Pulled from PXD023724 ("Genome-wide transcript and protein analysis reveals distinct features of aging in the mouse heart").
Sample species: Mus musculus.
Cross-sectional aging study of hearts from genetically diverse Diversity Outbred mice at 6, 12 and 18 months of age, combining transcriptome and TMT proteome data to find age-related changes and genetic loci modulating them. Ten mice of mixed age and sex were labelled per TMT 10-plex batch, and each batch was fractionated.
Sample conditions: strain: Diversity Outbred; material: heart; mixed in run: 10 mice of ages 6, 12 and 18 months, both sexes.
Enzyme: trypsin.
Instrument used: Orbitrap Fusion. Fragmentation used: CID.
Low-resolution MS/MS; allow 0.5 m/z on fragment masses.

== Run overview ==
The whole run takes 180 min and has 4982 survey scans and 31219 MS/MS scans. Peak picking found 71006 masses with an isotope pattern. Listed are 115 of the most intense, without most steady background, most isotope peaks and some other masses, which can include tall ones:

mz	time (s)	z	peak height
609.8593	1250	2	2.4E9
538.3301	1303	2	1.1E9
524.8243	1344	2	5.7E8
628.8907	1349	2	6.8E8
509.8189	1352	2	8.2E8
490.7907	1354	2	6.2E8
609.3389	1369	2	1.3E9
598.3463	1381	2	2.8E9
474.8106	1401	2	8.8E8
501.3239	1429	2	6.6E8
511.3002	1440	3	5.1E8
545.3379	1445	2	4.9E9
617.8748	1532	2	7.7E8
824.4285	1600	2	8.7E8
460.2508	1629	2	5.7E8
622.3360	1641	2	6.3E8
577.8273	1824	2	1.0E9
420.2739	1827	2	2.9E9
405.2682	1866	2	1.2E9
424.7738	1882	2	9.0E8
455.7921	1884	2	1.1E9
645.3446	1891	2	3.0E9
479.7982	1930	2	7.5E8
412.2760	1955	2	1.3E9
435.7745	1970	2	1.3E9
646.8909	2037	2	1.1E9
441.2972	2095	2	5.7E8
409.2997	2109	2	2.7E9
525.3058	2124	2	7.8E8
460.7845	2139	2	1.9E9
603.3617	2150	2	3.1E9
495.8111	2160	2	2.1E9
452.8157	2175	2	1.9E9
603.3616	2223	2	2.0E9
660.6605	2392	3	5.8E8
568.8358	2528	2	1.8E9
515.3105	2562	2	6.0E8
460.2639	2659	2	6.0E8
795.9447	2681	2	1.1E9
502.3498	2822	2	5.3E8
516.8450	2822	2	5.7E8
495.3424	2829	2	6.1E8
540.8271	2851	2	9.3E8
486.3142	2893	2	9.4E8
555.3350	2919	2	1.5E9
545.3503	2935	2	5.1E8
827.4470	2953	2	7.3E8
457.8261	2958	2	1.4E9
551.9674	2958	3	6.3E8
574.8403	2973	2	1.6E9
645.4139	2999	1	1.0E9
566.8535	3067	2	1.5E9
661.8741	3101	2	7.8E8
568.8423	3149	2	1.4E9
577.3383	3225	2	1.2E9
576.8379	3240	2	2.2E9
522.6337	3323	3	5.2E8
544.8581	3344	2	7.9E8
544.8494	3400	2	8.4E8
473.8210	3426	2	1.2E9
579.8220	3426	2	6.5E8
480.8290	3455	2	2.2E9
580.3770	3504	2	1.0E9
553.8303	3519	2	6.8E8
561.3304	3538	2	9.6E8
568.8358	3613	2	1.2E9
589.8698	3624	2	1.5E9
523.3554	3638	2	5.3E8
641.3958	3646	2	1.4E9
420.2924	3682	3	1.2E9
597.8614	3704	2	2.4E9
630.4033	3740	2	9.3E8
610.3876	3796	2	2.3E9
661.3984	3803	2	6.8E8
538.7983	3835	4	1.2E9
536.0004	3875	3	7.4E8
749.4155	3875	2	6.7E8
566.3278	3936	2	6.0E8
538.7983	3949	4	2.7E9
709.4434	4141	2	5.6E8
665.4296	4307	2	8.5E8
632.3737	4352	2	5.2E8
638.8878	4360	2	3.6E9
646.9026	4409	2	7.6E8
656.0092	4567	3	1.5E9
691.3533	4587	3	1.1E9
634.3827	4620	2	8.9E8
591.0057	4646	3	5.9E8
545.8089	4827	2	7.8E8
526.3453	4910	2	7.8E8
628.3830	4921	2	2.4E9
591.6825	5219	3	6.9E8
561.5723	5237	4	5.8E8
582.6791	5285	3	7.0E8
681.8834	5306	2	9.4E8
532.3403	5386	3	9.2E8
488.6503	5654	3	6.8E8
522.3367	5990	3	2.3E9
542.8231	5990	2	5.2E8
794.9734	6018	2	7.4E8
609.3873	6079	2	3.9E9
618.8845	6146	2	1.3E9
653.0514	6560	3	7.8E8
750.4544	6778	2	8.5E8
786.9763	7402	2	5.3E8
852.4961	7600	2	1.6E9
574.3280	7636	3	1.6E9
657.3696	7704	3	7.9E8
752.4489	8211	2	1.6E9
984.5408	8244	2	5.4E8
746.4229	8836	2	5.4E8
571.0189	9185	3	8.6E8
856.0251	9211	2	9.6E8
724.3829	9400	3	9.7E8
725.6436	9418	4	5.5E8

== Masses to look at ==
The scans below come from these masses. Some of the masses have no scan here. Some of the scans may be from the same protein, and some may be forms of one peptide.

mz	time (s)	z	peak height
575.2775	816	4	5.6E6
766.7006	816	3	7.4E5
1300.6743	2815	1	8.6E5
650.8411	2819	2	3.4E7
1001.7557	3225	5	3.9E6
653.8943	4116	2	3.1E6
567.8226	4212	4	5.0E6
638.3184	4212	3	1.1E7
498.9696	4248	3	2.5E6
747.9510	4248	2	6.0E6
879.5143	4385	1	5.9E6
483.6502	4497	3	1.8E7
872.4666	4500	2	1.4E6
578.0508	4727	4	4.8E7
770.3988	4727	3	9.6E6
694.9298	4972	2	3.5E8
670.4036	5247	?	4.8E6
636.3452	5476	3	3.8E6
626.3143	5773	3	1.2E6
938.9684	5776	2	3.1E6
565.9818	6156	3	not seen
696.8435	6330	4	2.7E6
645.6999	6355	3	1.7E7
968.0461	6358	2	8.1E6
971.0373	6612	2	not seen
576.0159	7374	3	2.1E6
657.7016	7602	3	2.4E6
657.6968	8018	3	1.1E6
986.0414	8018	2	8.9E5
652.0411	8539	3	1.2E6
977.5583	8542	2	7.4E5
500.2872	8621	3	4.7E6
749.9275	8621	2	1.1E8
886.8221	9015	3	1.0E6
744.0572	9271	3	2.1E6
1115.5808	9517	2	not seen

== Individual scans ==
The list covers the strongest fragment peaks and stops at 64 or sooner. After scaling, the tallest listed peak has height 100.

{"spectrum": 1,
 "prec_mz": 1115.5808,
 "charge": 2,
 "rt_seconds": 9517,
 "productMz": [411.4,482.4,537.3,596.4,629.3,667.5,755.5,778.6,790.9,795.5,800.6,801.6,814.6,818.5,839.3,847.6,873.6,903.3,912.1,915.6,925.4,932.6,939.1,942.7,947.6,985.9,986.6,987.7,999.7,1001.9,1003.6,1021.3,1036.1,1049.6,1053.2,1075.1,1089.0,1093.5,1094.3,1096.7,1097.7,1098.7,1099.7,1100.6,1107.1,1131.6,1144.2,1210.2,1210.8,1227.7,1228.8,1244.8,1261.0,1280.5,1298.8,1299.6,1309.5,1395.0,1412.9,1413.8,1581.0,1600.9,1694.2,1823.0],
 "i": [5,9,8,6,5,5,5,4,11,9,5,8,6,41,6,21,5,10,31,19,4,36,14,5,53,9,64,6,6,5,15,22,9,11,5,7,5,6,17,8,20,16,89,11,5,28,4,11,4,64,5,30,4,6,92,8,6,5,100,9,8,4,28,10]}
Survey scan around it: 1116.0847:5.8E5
Annotated peaks:
537.3,y5
800.6,y8-H2O
801.6,y8-NH3
818.5,y8
873.6,b6
915.6,y9-NH3
932.6,y9
986.6,b7
987.7,b7+i
1003.6,y10
1099.7,b8
1100.6,b8+i
1131.6,y11
1210.8,b9-NH3
1227.7,b9
1228.8,b9+i
1244.8,y12
1298.8,b10
1412.9,b11
1413.8,b11+i
1581.0,b13
1600.9,y15
1694.2,b14
1823.0,b15
Best candidate: (tmt)-GTLEDQIIQANPALEAFGN, 99%
From: Myosin-6 (Myh6, Q02566) (or a close relative)

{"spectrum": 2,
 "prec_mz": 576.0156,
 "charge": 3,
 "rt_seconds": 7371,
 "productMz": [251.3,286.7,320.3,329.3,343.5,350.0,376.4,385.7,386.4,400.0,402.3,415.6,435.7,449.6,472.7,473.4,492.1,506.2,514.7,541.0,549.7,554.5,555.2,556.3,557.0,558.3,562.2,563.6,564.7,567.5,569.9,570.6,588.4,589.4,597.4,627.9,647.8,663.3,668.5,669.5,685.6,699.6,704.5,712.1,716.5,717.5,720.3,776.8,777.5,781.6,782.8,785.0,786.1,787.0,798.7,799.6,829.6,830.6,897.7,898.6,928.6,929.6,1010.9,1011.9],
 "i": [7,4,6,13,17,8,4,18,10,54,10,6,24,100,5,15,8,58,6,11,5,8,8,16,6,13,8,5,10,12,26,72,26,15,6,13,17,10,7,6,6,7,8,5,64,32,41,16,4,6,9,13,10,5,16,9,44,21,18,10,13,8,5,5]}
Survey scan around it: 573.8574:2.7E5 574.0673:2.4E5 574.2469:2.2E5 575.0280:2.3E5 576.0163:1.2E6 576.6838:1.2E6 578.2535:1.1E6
Annotated peaks:
251.3,b2^2
343.5,b4^2
386.4,b1
400.0,b5^2
402.3,y3
415.6,y6^2
449.6,b6^2
473.4,a2
506.2,b7^2
554.5,b3-H2O
588.4,y4
663.3,b9^2
668.5,b4-NH3
685.6,b4
716.5,y5
717.5,y5+i
720.3,b10^2
776.8,b11^2
781.6,b5-NH3
798.7,b5
799.6,b5+i
829.6,y6
830.6,y6+i
897.7,b6
898.6,b6+i
928.6,y7
929.6,y7+i
1010.9,b7
Best candidate: (tmt)-RDALLVIQWNIR, 99%
From: Myosin-6 (Myh6, Q02566)

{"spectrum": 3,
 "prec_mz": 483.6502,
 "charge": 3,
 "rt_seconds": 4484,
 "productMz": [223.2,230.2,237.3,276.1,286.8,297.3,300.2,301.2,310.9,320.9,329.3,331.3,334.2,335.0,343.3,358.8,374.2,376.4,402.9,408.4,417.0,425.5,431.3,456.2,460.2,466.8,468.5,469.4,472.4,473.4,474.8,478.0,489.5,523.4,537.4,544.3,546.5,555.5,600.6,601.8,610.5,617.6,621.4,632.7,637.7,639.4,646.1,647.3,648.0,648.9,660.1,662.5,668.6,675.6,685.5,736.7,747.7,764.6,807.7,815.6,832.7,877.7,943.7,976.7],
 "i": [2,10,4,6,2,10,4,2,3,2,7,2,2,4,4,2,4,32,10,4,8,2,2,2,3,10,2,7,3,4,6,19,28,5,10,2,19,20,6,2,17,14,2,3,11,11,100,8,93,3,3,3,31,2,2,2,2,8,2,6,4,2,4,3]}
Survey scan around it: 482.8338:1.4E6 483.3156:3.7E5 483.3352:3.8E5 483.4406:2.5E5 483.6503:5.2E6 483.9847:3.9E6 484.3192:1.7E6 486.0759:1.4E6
Annotated peaks:
343.3,b4^2
376.4,y1
417.0,b5^2
473.4,b2
478.0,precursor-H2O^3
489.5,y2
537.4,b7^2
555.5,b3-NH3
600.6,y3-NH3
617.6,y3
685.5,b4
764.6,y4
832.7,b5
877.7,y5
976.7,y6
Best candidate: (tmt)-SRVIFQLK(tmt), 99%
From: Myosin-6 (Myh6, Q02566) (or a close relative)

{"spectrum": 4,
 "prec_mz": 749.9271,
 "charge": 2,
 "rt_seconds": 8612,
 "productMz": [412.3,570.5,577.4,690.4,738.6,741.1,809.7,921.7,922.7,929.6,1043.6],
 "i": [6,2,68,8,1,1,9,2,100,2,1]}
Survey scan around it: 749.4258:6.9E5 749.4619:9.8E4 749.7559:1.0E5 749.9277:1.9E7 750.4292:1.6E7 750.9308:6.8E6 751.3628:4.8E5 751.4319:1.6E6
Annotated peaks:
570.5,b3
577.4,y5
690.4,y6
738.6,b5
809.7,b6
922.7,b7
1043.6,y10
Best candidate: (tmt)-ILNPAAIPEGQF, 90%
From: Myosin-6 (Myh6, Q02566) (or a close relative)

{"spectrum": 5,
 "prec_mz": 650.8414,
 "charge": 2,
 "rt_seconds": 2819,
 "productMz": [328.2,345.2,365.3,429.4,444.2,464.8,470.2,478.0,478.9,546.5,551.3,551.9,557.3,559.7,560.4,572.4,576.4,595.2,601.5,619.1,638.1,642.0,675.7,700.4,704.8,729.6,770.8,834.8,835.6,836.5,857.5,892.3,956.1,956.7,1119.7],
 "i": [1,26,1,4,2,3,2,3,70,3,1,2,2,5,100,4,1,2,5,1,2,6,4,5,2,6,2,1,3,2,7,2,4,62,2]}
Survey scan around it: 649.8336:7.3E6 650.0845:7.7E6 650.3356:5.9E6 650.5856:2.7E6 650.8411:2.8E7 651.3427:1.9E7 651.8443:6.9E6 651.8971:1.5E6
Annotated peaks:
345.2,y2
572.4,y4
601.5,b4
642.0,precursor-H2O^2
700.4,y5
729.6,b5
857.5,b6
956.7,b7
1119.7,b8
Best candidate: (tmt)-GQSVQQVYY, 99%
From: Myosin-6 (Myh6, Q02566)

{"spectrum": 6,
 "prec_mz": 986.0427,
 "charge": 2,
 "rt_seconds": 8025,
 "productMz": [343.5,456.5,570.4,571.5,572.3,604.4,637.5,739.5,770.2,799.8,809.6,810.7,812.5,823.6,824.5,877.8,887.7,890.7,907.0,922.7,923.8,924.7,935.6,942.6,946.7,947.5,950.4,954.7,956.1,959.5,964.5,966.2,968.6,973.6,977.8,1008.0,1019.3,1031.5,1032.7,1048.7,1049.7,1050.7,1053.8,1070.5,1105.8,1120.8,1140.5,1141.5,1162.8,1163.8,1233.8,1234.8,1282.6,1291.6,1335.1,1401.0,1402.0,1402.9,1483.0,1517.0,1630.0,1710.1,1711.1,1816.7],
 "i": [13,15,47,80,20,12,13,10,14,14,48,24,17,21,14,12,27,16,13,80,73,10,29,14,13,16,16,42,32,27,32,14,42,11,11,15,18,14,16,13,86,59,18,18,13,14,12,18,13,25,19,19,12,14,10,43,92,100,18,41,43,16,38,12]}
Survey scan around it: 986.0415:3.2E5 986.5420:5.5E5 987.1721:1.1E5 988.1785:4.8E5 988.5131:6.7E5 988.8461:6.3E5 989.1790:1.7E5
Relative to scan 4, this peptide measures about 472.23 Da heavier. Recurring here: that scan's b3, b6 and b7. Shifted by that mass: that scan's y5 to 1049.7 (y9 here), y6 to 1162.8 (y10 here).
Annotated peaks:
343.5,b1
456.5,b2
570.4,b3
637.5,y5
809.6,b6
810.7,b6+i
823.6,y7
824.5,y7+i
922.7,b7
935.6,y8-NH3
1032.7,y9-NH3
1049.7,y9
1050.7,y9+i
1162.8,y10
1233.8,y11
1335.1,b11
1402.0,y13
1402.9,y13+i
1710.1,b14
Best candidate: (tmt)-ILNPAAIPEGQ(deam)FIDSR, 95%
From: Myosin-6 (Myh6, Q02566) (or a close relative)

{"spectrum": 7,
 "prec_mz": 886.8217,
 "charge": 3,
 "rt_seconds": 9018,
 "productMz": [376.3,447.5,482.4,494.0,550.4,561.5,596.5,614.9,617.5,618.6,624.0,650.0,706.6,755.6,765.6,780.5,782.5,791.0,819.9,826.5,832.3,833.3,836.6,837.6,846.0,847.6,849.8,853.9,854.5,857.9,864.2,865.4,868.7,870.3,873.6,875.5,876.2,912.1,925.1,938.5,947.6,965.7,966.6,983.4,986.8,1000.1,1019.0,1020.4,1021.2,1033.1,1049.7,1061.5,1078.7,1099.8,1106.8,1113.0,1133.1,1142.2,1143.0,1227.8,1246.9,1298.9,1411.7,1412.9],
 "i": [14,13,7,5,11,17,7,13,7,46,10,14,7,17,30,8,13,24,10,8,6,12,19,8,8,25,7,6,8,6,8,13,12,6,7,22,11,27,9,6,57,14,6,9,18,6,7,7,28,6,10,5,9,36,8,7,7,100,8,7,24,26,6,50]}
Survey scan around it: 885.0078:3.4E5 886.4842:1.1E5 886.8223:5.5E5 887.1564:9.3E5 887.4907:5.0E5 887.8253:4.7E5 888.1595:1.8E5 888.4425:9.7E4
Against scan 1, the neutral mass is about 428.30 Da heavier. Shared peaks include scan 1's b6, b7, b8, b9, b10 and b11. Shifted by that mass: scan 1's y5 to 965.7 (y7 here), y8 to 1246.9 (y10 here).
Annotated peaks:
376.3,y1
447.5,y2
494.0,b7^2
550.4,b8^2
561.5,y3
618.6,y4
624.0,y10^2
650.0,b10^2
755.6,b12^2
765.6,y5
780.5,y13^2
791.0,b13^2
836.6,y6
837.6,y6+i
847.6,b14^2
873.6,b6
912.1,b15^2
947.6,b16^2
965.7,y7
966.6,y7+i
986.8,b7
1021.2,b17^2
1049.7,b18^2
1078.7,y8
1099.8,b8
1106.8,b19^2
1142.2,b20^2
1227.8,b9
1246.9,y10
1298.9,b10
1412.9,b11
Best candidate: (tmt)-GTLEDQIIQANPALEAFGNAK(tmt), 99%
From: Myosin-6 (Myh6, Q02566) (or a close relative)

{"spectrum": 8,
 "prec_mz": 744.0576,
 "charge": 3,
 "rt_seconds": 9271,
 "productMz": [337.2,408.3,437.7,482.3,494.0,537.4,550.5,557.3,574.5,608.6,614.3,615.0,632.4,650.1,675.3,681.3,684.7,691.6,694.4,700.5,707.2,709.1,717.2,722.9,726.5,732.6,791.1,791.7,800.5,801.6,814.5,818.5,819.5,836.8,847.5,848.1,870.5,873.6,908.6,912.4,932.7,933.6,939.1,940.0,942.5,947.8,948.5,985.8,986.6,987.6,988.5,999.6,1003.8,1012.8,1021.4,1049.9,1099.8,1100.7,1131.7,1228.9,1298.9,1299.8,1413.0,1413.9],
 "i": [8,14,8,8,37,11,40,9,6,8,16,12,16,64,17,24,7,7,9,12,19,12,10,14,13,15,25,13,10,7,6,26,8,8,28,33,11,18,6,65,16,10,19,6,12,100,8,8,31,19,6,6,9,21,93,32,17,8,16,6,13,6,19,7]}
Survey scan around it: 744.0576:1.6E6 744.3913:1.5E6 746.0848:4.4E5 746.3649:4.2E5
Same neutral mass as scan 1, at another charge, but 4 min earlier. Recurring here: scan 1's b7, b8, b10, b11, y5, y8, y9 and y11.
Annotated peaks:
337.2,y3
408.3,y4
494.0,b7^2
537.4,y5
550.5,b8^2
650.1,b10^2
707.2,b11^2
791.1,b13^2
800.5,y8-H2O
818.5,y8
819.5,y8+i
847.5,b14^2
873.6,b6
912.4,b15^2
932.7,y9
933.6,y9+i
947.8,b16^2
986.6,b7
987.6,b7+i
1021.4,b17^2
1049.9,b18^2
1099.8,b8
1100.7,b8+i
1131.7,y11
1298.9,b10
1299.8,b10+i
1413.0,b11
1413.9,b11+i
Best candidate: (tmt)-GTLEDQIIQANPALEAFGN, 99%
From: Myosin-6 (Myh6, Q02566) (or a close relative)

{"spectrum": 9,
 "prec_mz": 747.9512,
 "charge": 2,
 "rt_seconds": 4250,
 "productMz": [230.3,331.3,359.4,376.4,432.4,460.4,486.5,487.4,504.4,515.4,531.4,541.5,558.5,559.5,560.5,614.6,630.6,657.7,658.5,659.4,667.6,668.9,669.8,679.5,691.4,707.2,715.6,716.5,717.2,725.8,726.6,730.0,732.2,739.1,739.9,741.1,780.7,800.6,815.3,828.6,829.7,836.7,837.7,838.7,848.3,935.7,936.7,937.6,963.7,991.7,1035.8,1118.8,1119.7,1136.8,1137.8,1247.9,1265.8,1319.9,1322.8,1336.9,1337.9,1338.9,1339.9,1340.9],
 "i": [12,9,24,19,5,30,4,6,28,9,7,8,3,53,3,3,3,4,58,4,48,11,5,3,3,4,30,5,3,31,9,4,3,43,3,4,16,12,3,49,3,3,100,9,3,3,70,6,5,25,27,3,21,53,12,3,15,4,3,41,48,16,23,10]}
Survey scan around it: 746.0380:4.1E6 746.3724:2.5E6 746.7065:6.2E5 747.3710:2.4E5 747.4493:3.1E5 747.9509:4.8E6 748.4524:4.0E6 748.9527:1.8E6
Annotated peaks:
331.3,a1
359.4,b1
376.4,y1
432.4,a2
460.4,b2
486.5,y2-H2O
487.4,y2-NH3
504.4,y2
531.4,a3
541.5,b3-H2O
559.5,b3
560.5,b3+i
630.6,a4
658.5,b4
659.4,b4+i
667.6,y3
715.6,b5
716.5,b5+i
739.1,precursor-H2O^2
780.7,y4
800.6,a6
828.6,b6
829.7,b6+i
837.7,y5
838.7,y5+i
936.7,y6
937.6,y6+i
963.7,a7
991.7,b7
1035.8,y7
1118.8,y8-H2O
1119.7,b8
1136.8,y8
1137.8,y8+i
Best candidate: (tmt)-ETVVGLYQK(tmt), 99%
From: Myosin-6 (Myh6, Q02566) (or a close relative)

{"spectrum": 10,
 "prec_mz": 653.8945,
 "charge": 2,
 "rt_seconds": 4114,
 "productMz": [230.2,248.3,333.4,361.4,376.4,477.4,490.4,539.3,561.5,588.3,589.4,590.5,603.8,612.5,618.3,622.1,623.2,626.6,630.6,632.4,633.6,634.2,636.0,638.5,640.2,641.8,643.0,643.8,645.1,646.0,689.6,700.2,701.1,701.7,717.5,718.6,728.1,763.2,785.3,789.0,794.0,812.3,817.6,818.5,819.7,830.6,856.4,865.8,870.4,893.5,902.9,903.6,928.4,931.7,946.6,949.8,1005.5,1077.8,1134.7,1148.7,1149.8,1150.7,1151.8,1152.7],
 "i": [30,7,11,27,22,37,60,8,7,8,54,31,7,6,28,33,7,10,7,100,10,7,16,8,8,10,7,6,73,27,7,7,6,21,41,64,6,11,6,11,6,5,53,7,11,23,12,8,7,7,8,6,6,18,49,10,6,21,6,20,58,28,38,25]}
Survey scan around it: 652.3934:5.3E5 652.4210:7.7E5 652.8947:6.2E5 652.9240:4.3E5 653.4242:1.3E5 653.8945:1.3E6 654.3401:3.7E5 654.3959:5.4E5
Annotated peaks:
333.4,a1
361.4,b1
376.4,y1
477.4,y2
490.4,b2
561.5,a3
589.4,b3
590.5,y3
645.1,precursor-H2O^2
689.6,a4
717.5,b4
718.6,y4
817.6,y5
818.5,y5+i
830.6,b5
903.6,a6
931.7,b6
946.6,y6
Best candidate: (tmt)-MEVQLTK(tmt), 99%
From: Intermembrane lipid transfer protein VPS13C (Vps13c, Q8BX70)

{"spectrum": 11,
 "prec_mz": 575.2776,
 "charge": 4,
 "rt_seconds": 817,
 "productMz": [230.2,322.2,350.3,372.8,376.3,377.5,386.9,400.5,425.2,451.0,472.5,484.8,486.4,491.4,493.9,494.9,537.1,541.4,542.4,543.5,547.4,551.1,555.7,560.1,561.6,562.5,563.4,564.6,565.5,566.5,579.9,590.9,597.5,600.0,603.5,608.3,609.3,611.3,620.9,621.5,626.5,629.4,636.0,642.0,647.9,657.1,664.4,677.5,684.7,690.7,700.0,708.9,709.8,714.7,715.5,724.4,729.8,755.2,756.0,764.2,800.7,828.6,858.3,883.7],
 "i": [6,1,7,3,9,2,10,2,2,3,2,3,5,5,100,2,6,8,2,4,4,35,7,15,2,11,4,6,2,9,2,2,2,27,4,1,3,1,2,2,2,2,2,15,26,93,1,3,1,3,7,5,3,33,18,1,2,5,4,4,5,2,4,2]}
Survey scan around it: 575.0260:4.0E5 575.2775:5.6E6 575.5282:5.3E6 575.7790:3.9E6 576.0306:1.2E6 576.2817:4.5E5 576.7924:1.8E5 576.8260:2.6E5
Annotated peaks:
376.3,y1
377.5,y1+i
386.9,b4^2
493.9,y7^2
551.1,b7^2 or y8^2
600.0,y9^2
647.9,b9-H2O^2 or y15^3
657.1,b9^2
700.0,y11^2
Best candidate: (tmt)-QREEQAEPDGTEDADK(tmt) + a sodium ion in place of a proton (+21.982 Da) (site open), 90%
From: Myosin-6 (Myh6, Q02566)

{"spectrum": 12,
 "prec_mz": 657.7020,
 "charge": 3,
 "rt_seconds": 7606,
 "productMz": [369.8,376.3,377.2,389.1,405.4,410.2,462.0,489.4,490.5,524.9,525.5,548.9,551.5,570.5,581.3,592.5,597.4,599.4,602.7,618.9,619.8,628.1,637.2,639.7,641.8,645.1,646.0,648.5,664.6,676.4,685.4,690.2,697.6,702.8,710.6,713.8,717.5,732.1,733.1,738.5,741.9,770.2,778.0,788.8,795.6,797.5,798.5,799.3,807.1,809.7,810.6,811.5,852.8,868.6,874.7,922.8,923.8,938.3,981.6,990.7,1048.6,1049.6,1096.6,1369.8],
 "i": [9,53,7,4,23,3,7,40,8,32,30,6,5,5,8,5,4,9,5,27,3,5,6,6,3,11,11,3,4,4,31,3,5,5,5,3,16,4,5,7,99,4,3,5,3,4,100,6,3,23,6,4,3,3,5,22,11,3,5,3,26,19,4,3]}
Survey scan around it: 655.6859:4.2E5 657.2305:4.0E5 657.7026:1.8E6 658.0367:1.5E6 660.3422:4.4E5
Annotated peaks:
376.3,y1
377.2,y1+i
489.4,y2
490.5,y2+i
548.9,b8^2
551.5,b3
592.5,b9^2
602.7,y3
618.9,b10-H2O^2
628.1,b10^2
664.6,b4
685.4,b11^2
717.5,y4
741.9,b12^2
798.5,b13^2
868.6,b6
981.6,b7
990.7,y7
1096.6,b8
1369.8,b11
Best candidate: (tmt)-SAYLM(ox)GLN(deam)SADLLK(tmt), 99%
From: Myosin-6 (Myh6, Q02566) (or a close relative)

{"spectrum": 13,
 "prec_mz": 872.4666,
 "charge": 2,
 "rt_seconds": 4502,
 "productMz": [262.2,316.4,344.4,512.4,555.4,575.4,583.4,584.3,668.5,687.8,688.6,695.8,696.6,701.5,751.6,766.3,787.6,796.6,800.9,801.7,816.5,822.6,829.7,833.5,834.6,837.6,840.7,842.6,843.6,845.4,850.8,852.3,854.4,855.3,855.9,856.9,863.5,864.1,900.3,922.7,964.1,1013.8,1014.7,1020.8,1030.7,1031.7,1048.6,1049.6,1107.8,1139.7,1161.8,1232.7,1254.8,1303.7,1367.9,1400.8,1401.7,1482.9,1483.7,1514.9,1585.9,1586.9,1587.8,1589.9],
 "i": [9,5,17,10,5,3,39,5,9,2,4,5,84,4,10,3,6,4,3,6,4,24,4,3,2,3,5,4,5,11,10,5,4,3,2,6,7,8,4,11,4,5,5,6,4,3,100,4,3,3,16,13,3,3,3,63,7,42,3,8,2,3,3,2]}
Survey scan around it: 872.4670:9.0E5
Relative to scan 6, this peptide measures about 227.15 Da lighter. Moved by the same mass: that scan's b11 to 1107.8 (b9 here), b14 to 1482.9 (b12 here), y9 to 822.6 (y7 here).
Annotated peaks:
262.2,y2
316.4,a1
344.4,b1
512.4,b3
555.4,a4
583.4,b4
584.3,b4+i
668.5,a5
696.6,b5
822.6,y7
922.7,b7
1030.7,y9-H2O
1048.6,y9
1049.6,y9+i
1107.8,b9
1161.8,y10
1232.7,y11
1254.8,b10
1303.7,y12
1367.9,b11
1400.8,y13
1401.7,y13+i
1482.9,b12
1483.7,b12+i
Best candidate: (tmt)-NPAAIPEGQFIDSR, 99%
From: Myosin-6 (Myh6, Q02566) (or a close relative)

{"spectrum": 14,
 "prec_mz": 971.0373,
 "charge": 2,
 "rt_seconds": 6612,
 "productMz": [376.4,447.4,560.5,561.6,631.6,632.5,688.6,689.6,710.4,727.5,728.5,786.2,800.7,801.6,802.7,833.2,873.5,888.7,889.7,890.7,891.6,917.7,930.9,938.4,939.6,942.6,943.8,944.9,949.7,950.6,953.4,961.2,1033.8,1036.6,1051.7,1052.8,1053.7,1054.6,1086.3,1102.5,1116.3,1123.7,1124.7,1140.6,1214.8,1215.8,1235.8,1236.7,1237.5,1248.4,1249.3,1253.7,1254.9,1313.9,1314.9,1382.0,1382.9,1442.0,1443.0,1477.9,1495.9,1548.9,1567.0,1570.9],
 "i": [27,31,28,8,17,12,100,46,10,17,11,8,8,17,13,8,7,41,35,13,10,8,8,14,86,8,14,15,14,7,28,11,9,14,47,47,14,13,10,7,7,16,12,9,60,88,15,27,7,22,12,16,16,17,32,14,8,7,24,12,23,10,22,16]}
Annotated peaks:
376.4,y1
447.4,y2
560.5,y3
561.6,y3+i
631.6,y4
688.6,y5
689.6,y5+i
710.4,b7-NH3
727.5,b7
801.6,y6
873.5,b8-NH3
888.7,y7
942.6,y15^2
1033.8,y8-H2O
1036.6,b9-NH3
1051.7,y8
1140.6,b10
1214.8,y9
1235.8,b11-H2O
1236.7,b11-NH3
1253.7,b11
1313.9,y10
1442.0,y11
1477.9,b14-NH3
1548.9,b15-NH3
Best candidate: GQSVQQVYYSIGALAK(tmt), 99%
From: Myosin-6 (Myh6, Q02566)

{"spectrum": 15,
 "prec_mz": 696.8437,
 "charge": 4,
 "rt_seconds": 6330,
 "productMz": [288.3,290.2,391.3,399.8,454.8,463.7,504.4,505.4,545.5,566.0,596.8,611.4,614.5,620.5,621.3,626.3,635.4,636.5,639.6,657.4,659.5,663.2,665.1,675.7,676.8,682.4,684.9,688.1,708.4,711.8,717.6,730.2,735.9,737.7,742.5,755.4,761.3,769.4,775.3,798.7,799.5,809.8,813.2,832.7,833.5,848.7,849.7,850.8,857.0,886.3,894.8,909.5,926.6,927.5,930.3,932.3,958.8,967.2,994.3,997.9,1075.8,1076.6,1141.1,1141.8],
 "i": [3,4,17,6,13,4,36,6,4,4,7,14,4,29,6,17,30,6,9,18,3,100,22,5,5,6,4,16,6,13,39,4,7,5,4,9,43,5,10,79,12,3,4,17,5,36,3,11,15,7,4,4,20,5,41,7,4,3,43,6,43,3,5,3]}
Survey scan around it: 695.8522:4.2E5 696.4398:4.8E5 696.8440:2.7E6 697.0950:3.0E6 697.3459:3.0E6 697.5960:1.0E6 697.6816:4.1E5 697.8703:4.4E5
Annotated peaks:
290.2,y2
391.3,y3
399.8,y6^2
504.4,y4
505.4,y4+i
545.5,y8^2
614.5,b4
635.4,y5
636.5,y5+i
798.7,y6
799.5,y6+i
813.2,b13^2
848.7,b14^2
909.5,y7-NH3
926.6,y7
927.5,y7+i
930.3,b15^2
994.3,b16^2
1075.8,b17^2
1141.1,b18^2
Best candidate: (tmt)-SEAPPHIFSISDNAYQYMLTDR, 99%
From: Myosin-6 (Myh6, Q02566) (or a close relative)

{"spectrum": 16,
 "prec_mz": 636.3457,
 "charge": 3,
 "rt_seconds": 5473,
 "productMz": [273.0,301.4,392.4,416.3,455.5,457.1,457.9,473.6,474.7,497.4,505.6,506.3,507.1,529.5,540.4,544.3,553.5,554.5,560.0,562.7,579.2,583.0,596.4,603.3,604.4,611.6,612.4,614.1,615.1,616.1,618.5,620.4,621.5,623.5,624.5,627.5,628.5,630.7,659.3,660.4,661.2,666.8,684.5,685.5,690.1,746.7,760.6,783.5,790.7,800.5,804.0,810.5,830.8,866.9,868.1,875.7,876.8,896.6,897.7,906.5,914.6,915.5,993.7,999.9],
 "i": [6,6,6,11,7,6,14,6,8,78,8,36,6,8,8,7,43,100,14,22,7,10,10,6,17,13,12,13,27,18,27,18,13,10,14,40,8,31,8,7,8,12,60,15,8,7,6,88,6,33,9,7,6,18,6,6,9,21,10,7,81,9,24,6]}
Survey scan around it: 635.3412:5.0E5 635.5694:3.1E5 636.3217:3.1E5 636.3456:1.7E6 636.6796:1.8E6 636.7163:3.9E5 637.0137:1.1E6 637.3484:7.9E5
Annotated peaks:
301.4,b1
392.4,y6^2
416.3,y3
455.5,b3
457.9,b7^2
497.4,y8^2
506.3,b8^2
553.5,y4
554.5,b4 or y9^2
630.7,precursor-H2O^3
684.5,y5
783.5,y6
800.5,b6
804.0,y14^2
810.5,b13^2
896.6,y7 or b7-H2O
914.6,b7
915.5,b7+i
993.7,y8
Best candidate: (tmt)-APGVMDNPLVMHQLR, 99%
From: Myosin-6 (Myh6, Q02566)

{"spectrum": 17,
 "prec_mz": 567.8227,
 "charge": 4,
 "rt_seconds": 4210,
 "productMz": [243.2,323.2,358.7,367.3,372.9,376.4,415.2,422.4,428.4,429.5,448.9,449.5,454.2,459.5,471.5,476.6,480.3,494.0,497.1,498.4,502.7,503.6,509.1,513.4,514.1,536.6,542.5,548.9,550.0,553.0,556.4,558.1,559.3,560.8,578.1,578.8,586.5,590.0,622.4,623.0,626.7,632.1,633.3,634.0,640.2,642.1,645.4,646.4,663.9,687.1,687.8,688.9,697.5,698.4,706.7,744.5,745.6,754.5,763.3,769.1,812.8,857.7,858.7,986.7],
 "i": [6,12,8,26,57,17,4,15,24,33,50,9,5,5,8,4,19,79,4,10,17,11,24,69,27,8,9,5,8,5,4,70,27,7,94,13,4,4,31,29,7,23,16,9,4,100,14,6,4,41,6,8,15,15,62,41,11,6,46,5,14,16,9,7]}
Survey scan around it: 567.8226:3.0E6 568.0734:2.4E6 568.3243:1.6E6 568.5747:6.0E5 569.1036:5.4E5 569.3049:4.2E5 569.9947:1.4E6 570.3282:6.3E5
Annotated peaks:
323.2,b3^2
367.3,b1
372.9,b4^2
376.4,y1
428.4,y6^3
429.5,b5^2
448.9,y3^2
471.5,y7^3
494.0,b6^2
498.4,b2
509.1,y8^3
513.4,y4^2
548.9,b7-H2O^2
558.1,b7^2
578.1,y5^2
622.4,b8^2
632.1,b11^3
642.1,y6^2
645.4,b3
646.4,b3+i
687.1,b9^2
697.5,y7-H2O^2
706.7,y7^2
744.5,b4
745.6,b4+i
763.3,y8^2
812.8,y9^2
857.7,b5
858.7,b5+i
986.7,b6
Best candidate: (tmt)-HMFVLEQEEYK(tmt)K(tmt), 99%
From: Myosin-6 (Myh6, Q02566) (or a close relative)

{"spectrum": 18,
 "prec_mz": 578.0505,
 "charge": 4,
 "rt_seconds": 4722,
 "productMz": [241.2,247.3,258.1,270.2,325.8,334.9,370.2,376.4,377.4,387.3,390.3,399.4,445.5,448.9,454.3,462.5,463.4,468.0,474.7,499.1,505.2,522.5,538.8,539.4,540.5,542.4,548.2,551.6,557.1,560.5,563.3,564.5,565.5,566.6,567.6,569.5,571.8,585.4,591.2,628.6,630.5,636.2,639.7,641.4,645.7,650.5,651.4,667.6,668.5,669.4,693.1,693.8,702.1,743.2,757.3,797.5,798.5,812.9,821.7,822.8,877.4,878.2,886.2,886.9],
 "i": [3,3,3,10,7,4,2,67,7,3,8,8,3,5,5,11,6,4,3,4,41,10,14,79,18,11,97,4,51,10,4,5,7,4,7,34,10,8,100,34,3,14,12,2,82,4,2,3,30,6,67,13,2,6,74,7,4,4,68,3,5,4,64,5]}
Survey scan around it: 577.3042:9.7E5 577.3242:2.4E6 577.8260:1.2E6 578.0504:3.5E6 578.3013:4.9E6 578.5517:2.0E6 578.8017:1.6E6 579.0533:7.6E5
Annotated peaks:
270.2,y2^2
376.4,y1
399.4,y4^2
462.5,b9^3
505.2,b10^3
522.5,b6^2 or y2-NH3
539.4,y2
540.5,y2+i
548.2,b11^3
571.8,b7^2
591.2,b12^3
628.6,b8^2 or b3
645.7,b13^3
650.5,y3-H2O
651.4,y3-H2O+i
668.5,y3
669.4,y3+i
693.1,b9^2
757.3,b10^2
797.5,y4
798.5,y4+i
821.7,b11^2
886.2,b12^2
Best candidate: (tmt)-FNHHMFVLEQEEYK(tmt), 99%
From: Myosin-6 (Myh6, Q02566) (or a close relative)

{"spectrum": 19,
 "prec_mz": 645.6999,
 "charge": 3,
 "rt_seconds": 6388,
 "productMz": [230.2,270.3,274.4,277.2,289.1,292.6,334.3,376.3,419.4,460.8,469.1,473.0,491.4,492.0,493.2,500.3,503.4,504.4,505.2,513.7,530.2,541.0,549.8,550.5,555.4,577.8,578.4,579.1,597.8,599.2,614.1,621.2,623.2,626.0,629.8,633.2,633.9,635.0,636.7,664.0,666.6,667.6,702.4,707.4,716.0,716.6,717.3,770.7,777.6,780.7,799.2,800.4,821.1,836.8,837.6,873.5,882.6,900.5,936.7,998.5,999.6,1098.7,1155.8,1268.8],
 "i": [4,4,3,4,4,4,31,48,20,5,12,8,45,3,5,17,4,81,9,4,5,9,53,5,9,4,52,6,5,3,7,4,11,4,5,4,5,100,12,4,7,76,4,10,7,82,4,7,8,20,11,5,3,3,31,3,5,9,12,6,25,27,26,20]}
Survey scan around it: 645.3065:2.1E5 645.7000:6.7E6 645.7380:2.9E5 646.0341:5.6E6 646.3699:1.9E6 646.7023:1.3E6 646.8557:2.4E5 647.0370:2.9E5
Against scan 9, the neutral mass is about 440.19 Da heavier. Recurring here: that scan's y1, y2, y3, y5 and y6. Shifted by that mass: scan 9's b2 to 900.5 (b6 here), b3 to 999.6 (b7 here), b4 to 1098.7 (b8 here), b5 to 1155.8 (b9 here), b6 to 1268.8 (b10 here).
Annotated peaks:
334.3,y3^2
376.3,y1
419.4,y5^2
469.1,y6^2
491.4,b7-H2O^2
500.3,b7^2
504.4,y2
541.0,b8-H2O^2
549.8,b8^2
555.4,b3
578.4,b9^2
626.0,b10-H2O^2
635.0,b10^2
667.6,y3
707.4,b11-H2O^2
716.6,b11^2
780.7,y4 or b12^2
837.6,y5
882.6,b6-H2O
900.5,b6
936.7,y6
999.6,b7
1098.7,b8
1155.8,b9
1268.8,b10
Best candidate: (tmt)-DPLN(deam)ETVVGLYQK(tmt), 95%
From: Myosin-6 (Myh6, Q02566) (or a close relative)

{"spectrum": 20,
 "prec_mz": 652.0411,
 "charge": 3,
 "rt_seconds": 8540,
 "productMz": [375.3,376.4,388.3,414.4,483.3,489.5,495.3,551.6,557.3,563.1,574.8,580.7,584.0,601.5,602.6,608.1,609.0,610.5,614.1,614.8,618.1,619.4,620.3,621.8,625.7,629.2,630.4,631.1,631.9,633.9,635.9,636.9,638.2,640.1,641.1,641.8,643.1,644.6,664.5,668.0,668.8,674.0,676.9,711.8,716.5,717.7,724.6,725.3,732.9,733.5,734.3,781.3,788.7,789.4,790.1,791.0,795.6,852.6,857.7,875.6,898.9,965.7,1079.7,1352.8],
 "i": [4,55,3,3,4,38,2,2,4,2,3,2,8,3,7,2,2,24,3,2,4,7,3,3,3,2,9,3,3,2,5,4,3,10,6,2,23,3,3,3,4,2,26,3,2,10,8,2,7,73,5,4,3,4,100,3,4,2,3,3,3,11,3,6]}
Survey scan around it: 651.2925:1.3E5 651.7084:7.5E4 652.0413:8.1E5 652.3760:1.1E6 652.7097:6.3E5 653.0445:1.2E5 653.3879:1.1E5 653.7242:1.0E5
Compared with scan 12, this peptide measures about 16.98 Da lighter. Recurring here: that scan's b3, b4, y1, y2, y3 and y4. Shifted by that mass, divided by the ion's charge: that scan's b8 to 1079.7, b9^2 to 584.0, b10^2 to 619.4, b11 to 1352.8, b11^2 to 676.9.
Annotated peaks:
376.4,y1
489.5,y2
551.6,b3
580.7,y9^2
584.0,b9^2
602.6,y3
610.5,b10-H2O^2
619.4,b10^2
664.5,b4
676.9,b11^2
717.7,y4
733.5,b12^2
788.7,y5
790.1,b13^2
795.6,b5
852.6,b6
857.7,y6-H2O
875.6,y6
965.7,b7
1079.7,b8
1352.8,b11
Best candidate: (tmt)-SAYLMGLNSADLLK(tmt), 99%
From: Myosin-6 (Myh6, Q02566) (or a close relative)

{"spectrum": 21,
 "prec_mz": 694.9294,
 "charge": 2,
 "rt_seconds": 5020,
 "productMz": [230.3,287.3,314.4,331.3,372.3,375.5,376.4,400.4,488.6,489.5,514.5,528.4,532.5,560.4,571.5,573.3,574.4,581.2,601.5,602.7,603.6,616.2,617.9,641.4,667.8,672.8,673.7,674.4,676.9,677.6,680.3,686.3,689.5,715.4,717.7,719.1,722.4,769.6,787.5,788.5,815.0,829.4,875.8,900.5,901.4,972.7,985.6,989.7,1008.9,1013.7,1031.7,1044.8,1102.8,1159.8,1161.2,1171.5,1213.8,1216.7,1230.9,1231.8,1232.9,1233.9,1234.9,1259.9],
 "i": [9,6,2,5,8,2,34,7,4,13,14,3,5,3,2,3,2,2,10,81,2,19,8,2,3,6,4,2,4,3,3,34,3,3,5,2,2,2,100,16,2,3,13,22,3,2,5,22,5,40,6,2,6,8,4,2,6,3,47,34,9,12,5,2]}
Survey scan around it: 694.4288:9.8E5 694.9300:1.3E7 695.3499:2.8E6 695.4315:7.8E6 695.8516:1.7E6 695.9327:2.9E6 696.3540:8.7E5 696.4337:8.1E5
Relative to scan 20, the neutral mass is about 565.26 Da lighter. Shared peaks include that scan's y1, y2, y3, y4 and y6. Moved by the same mass: scan 20's b6 to 287.3 (b1 here), b7 to 400.4 (b2 here), b8 to 514.5 (b3 here), b11 to 787.5 (b6 here).
Annotated peaks:
287.3,b1
372.3,a2
376.4,y1
400.4,b2
489.5,y2
514.5,b3
601.5,b4
602.7,y3
603.6,y3+i
686.3,precursor-H2O^2
717.7,y4
769.6,b6-H2O
787.5,b6
875.8,y6
900.5,b7
901.4,b7+i
972.7,y7-NH3
989.7,y7
1013.7,b8
1102.8,y8
Best candidate: (tmt)-GLNSADLLK(tmt), 99%
From: Myosin-6 (Myh6, Q02566) (or a close relative)

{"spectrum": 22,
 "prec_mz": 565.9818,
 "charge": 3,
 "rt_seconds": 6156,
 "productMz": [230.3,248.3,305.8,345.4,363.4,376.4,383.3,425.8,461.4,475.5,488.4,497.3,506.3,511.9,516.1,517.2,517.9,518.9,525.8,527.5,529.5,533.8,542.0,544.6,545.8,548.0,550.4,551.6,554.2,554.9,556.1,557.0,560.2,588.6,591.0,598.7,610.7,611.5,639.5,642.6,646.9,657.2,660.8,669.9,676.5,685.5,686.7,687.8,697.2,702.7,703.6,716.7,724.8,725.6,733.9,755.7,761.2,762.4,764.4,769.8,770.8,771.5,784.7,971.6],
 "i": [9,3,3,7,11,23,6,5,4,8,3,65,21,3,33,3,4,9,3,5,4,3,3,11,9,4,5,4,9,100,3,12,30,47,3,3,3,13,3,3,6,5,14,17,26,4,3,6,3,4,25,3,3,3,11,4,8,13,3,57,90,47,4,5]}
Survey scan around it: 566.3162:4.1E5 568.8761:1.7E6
Annotated peaks: none made
Best candidate: none found

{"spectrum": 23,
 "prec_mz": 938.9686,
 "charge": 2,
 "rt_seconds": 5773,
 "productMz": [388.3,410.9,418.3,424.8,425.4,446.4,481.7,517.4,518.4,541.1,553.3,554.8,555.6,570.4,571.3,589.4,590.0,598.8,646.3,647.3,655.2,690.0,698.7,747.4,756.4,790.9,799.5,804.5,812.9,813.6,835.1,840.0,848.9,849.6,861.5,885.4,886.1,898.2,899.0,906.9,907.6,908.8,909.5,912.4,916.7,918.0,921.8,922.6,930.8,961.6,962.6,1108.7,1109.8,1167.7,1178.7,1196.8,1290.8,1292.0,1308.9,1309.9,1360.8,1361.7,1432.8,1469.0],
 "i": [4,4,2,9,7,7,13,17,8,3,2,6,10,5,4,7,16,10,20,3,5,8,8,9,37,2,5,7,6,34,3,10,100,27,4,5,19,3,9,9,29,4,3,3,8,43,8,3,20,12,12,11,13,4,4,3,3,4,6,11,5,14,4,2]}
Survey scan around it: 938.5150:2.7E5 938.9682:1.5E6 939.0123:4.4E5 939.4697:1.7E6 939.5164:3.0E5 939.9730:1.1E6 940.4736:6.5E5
Annotated peaks:
418.3,a2
446.4,b2
481.7,b7^2
517.4,b3
518.4,b3+i
698.7,b11^2
961.6,b7
1108.7,b8
1167.7,a9
1290.8,b10-H2O
1308.9,b10
1360.8,y12
Best candidate: (tmt)-SEAPPHIFSISDNAY, 99%
From: Myosin-6 (Myh6, Q02566) (or a close relative)

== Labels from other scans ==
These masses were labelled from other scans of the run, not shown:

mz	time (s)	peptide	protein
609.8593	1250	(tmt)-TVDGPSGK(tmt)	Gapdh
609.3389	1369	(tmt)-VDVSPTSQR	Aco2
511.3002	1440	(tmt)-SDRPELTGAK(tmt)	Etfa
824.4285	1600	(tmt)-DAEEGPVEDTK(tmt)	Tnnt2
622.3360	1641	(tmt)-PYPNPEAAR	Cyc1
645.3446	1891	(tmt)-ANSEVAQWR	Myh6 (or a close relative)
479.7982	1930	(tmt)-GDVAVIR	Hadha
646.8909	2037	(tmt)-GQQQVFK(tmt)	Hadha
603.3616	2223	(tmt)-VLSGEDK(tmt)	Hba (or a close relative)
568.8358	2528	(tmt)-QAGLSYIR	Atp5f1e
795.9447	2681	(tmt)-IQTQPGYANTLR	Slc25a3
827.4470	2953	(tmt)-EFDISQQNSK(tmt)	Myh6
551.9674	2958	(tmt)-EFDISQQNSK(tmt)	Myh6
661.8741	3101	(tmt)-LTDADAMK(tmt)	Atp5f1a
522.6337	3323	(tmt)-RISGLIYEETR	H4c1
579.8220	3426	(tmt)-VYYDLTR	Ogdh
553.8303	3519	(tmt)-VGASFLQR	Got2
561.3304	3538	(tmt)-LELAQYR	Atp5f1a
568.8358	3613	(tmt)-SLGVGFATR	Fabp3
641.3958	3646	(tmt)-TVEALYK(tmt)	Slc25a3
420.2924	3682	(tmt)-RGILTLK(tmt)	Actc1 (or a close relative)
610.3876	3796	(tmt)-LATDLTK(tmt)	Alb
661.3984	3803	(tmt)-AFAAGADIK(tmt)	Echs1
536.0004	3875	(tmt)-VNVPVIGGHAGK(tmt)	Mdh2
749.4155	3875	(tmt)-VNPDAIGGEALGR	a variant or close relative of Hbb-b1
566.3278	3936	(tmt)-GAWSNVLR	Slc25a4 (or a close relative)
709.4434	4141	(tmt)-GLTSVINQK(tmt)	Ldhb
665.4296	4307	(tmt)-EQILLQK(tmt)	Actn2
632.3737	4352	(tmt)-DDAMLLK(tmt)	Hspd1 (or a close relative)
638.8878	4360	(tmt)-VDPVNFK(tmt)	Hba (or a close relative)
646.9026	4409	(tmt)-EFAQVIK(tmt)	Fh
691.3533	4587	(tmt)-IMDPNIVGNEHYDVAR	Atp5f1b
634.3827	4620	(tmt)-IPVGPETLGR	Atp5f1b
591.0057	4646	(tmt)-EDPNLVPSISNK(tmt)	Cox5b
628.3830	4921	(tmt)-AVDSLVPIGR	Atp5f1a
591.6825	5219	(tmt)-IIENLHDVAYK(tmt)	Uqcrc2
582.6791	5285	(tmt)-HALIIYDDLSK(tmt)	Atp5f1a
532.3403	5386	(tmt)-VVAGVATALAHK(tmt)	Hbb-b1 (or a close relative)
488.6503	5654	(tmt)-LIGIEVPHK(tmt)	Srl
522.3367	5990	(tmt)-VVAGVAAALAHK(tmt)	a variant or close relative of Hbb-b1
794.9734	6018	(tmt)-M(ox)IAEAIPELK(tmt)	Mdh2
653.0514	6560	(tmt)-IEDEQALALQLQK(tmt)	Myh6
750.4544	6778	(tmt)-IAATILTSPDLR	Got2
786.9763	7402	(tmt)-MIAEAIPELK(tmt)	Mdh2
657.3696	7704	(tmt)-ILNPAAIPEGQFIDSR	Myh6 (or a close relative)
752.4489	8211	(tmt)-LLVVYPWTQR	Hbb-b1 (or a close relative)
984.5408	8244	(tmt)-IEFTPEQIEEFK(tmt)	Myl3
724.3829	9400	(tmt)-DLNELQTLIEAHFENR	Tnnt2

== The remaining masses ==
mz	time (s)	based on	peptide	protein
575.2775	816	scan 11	(tmt)-QREEQAEPDGTEDADK(tmt), carrying a sodium ion in place of a proton (+21.982 Da) at an undetermined site	Myh6
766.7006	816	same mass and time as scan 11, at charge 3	(tmt)-QREEQAEPDGTEDADK(tmt) with a sodium ion in place of a proton (+21.982 Da); the site is not settled	Myh6
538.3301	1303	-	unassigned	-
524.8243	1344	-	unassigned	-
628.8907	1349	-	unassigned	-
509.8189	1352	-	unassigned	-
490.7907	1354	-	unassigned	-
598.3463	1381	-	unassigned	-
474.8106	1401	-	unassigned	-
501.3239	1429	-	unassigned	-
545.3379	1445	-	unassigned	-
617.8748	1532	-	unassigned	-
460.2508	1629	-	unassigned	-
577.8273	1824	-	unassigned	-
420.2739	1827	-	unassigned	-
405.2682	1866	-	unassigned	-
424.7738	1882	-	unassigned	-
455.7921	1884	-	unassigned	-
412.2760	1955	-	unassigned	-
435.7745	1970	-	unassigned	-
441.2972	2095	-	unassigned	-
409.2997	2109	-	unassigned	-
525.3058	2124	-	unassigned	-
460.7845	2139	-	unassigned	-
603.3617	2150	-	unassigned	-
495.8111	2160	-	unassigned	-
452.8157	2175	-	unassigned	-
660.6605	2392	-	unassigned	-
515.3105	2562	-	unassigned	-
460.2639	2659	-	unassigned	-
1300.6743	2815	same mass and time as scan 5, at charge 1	(tmt)-GQSVQQVYY	Myh6
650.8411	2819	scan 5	(tmt)-GQSVQQVYY	Myh6
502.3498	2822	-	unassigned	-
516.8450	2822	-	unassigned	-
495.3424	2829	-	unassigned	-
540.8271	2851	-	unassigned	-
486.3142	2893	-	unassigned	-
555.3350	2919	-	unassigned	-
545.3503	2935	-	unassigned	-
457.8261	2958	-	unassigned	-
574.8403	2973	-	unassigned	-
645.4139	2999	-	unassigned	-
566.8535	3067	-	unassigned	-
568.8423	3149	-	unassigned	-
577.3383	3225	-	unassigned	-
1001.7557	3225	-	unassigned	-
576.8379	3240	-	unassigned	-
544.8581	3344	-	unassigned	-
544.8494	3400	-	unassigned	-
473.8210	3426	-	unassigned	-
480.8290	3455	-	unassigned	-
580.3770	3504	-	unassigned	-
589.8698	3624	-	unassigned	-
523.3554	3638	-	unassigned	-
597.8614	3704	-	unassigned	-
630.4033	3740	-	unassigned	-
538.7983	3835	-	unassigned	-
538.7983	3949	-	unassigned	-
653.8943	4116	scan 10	(tmt)-MEVQLTK(tmt)	Vps13c
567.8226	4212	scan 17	(tmt)-HMFVLEQEEYK(tmt)K(tmt)	Myh6 (or a close relative)
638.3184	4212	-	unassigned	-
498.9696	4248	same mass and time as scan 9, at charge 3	(tmt)-ETVVGLYQK(tmt)	Myh6 (or a close relative)
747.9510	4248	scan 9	(tmt)-ETVVGLYQK(tmt)	Myh6 (or a close relative)
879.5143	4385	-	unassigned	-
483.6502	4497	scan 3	(tmt)-SRVIFQLK(tmt)	Myh6 (or a close relative)
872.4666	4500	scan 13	(tmt)-NPAAIPEGQFIDSR	Myh6 (or a close relative)
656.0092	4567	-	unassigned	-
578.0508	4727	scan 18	(tmt)-FNHHMFVLEQEEYK(tmt)	Myh6 (or a close relative)
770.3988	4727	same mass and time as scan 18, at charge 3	(tmt)-FNHHMFVLEQEEYK(tmt)	Myh6 (or a close relative)
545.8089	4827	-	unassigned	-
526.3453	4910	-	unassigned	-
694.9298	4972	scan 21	(tmt)-GLNSADLLK(tmt)	Myh6 (or a close relative)
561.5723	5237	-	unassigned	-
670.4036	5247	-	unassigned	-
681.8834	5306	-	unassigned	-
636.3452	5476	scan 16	(tmt)-APGVMDNPLVMHQLR	Myh6
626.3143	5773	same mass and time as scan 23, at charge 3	(tmt)-SEAPPHIFSISDNAY	Myh6 (or a close relative)
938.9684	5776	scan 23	(tmt)-SEAPPHIFSISDNAY	Myh6 (or a close relative)
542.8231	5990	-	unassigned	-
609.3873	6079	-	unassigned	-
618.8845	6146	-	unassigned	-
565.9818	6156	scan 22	unassigned	-
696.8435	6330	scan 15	(tmt)-SEAPPHIFSISDNAYQYMLTDR	Myh6 (or a close relative)
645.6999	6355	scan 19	(tmt)-DPLN(deam)ETVVGLYQK(tmt)	Myh6 (or a close relative)
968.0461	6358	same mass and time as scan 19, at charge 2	(tmt)-DPLN(deam)ETVVGLYQK(tmt)	Myh6 (or a close relative)
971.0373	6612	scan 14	GQSVQQVYYSIGALAK(tmt)	Myh6
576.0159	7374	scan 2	(tmt)-RDALLVIQWNIR	Myh6
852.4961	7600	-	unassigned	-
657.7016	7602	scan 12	(tmt)-SAYLM(ox)GLN(deam)SADLLK(tmt)	Myh6 (or a close relative)
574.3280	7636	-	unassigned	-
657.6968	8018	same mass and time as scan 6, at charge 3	(tmt)-ILNPAAIPEGQ(deam)FIDSR	Myh6 (or a close relative)
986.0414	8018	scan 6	(tmt)-ILNPAAIPEGQ(deam)FIDSR	Myh6 (or a close relative)
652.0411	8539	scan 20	(tmt)-SAYLMGLNSADLLK(tmt)	Myh6 (or a close relative)
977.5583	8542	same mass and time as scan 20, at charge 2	(tmt)-SAYLMGLNSADLLK(tmt)	Myh6 (or a close relative)
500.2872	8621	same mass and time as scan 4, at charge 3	(tmt)-ILNPAAIPEGQF	Myh6 (or a close relative)
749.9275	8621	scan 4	(tmt)-ILNPAAIPEGQF	Myh6 (or a close relative)
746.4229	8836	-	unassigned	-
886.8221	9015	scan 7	(tmt)-GTLEDQIIQANPALEAFGNAK(tmt)	Myh6 (or a close relative)
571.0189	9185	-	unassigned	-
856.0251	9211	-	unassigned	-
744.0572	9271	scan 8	(tmt)-GTLEDQIIQANPALEAFGN	Myh6 (or a close relative)
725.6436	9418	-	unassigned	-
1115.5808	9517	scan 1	(tmt)-GTLEDQIIQANPALEAFGN	Myh6 (or a close relative)

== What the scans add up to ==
- Scans 1, 2, 3, 4, 5, 6, 7, 8, 9, 11, 12, 13, 14, 15, 16, 17, 18, 19, 20, 21 and 23: 19 peptides of Myosin-6 (Myh6, Q02566). These scans cover residues 148-169, 215-235, 272-279, 369-398, 415-430, 490-504, 600-612, 682-696, 726-741 and 810-821 of its 1938 residues. 14 of the peptides could also come from a close relative.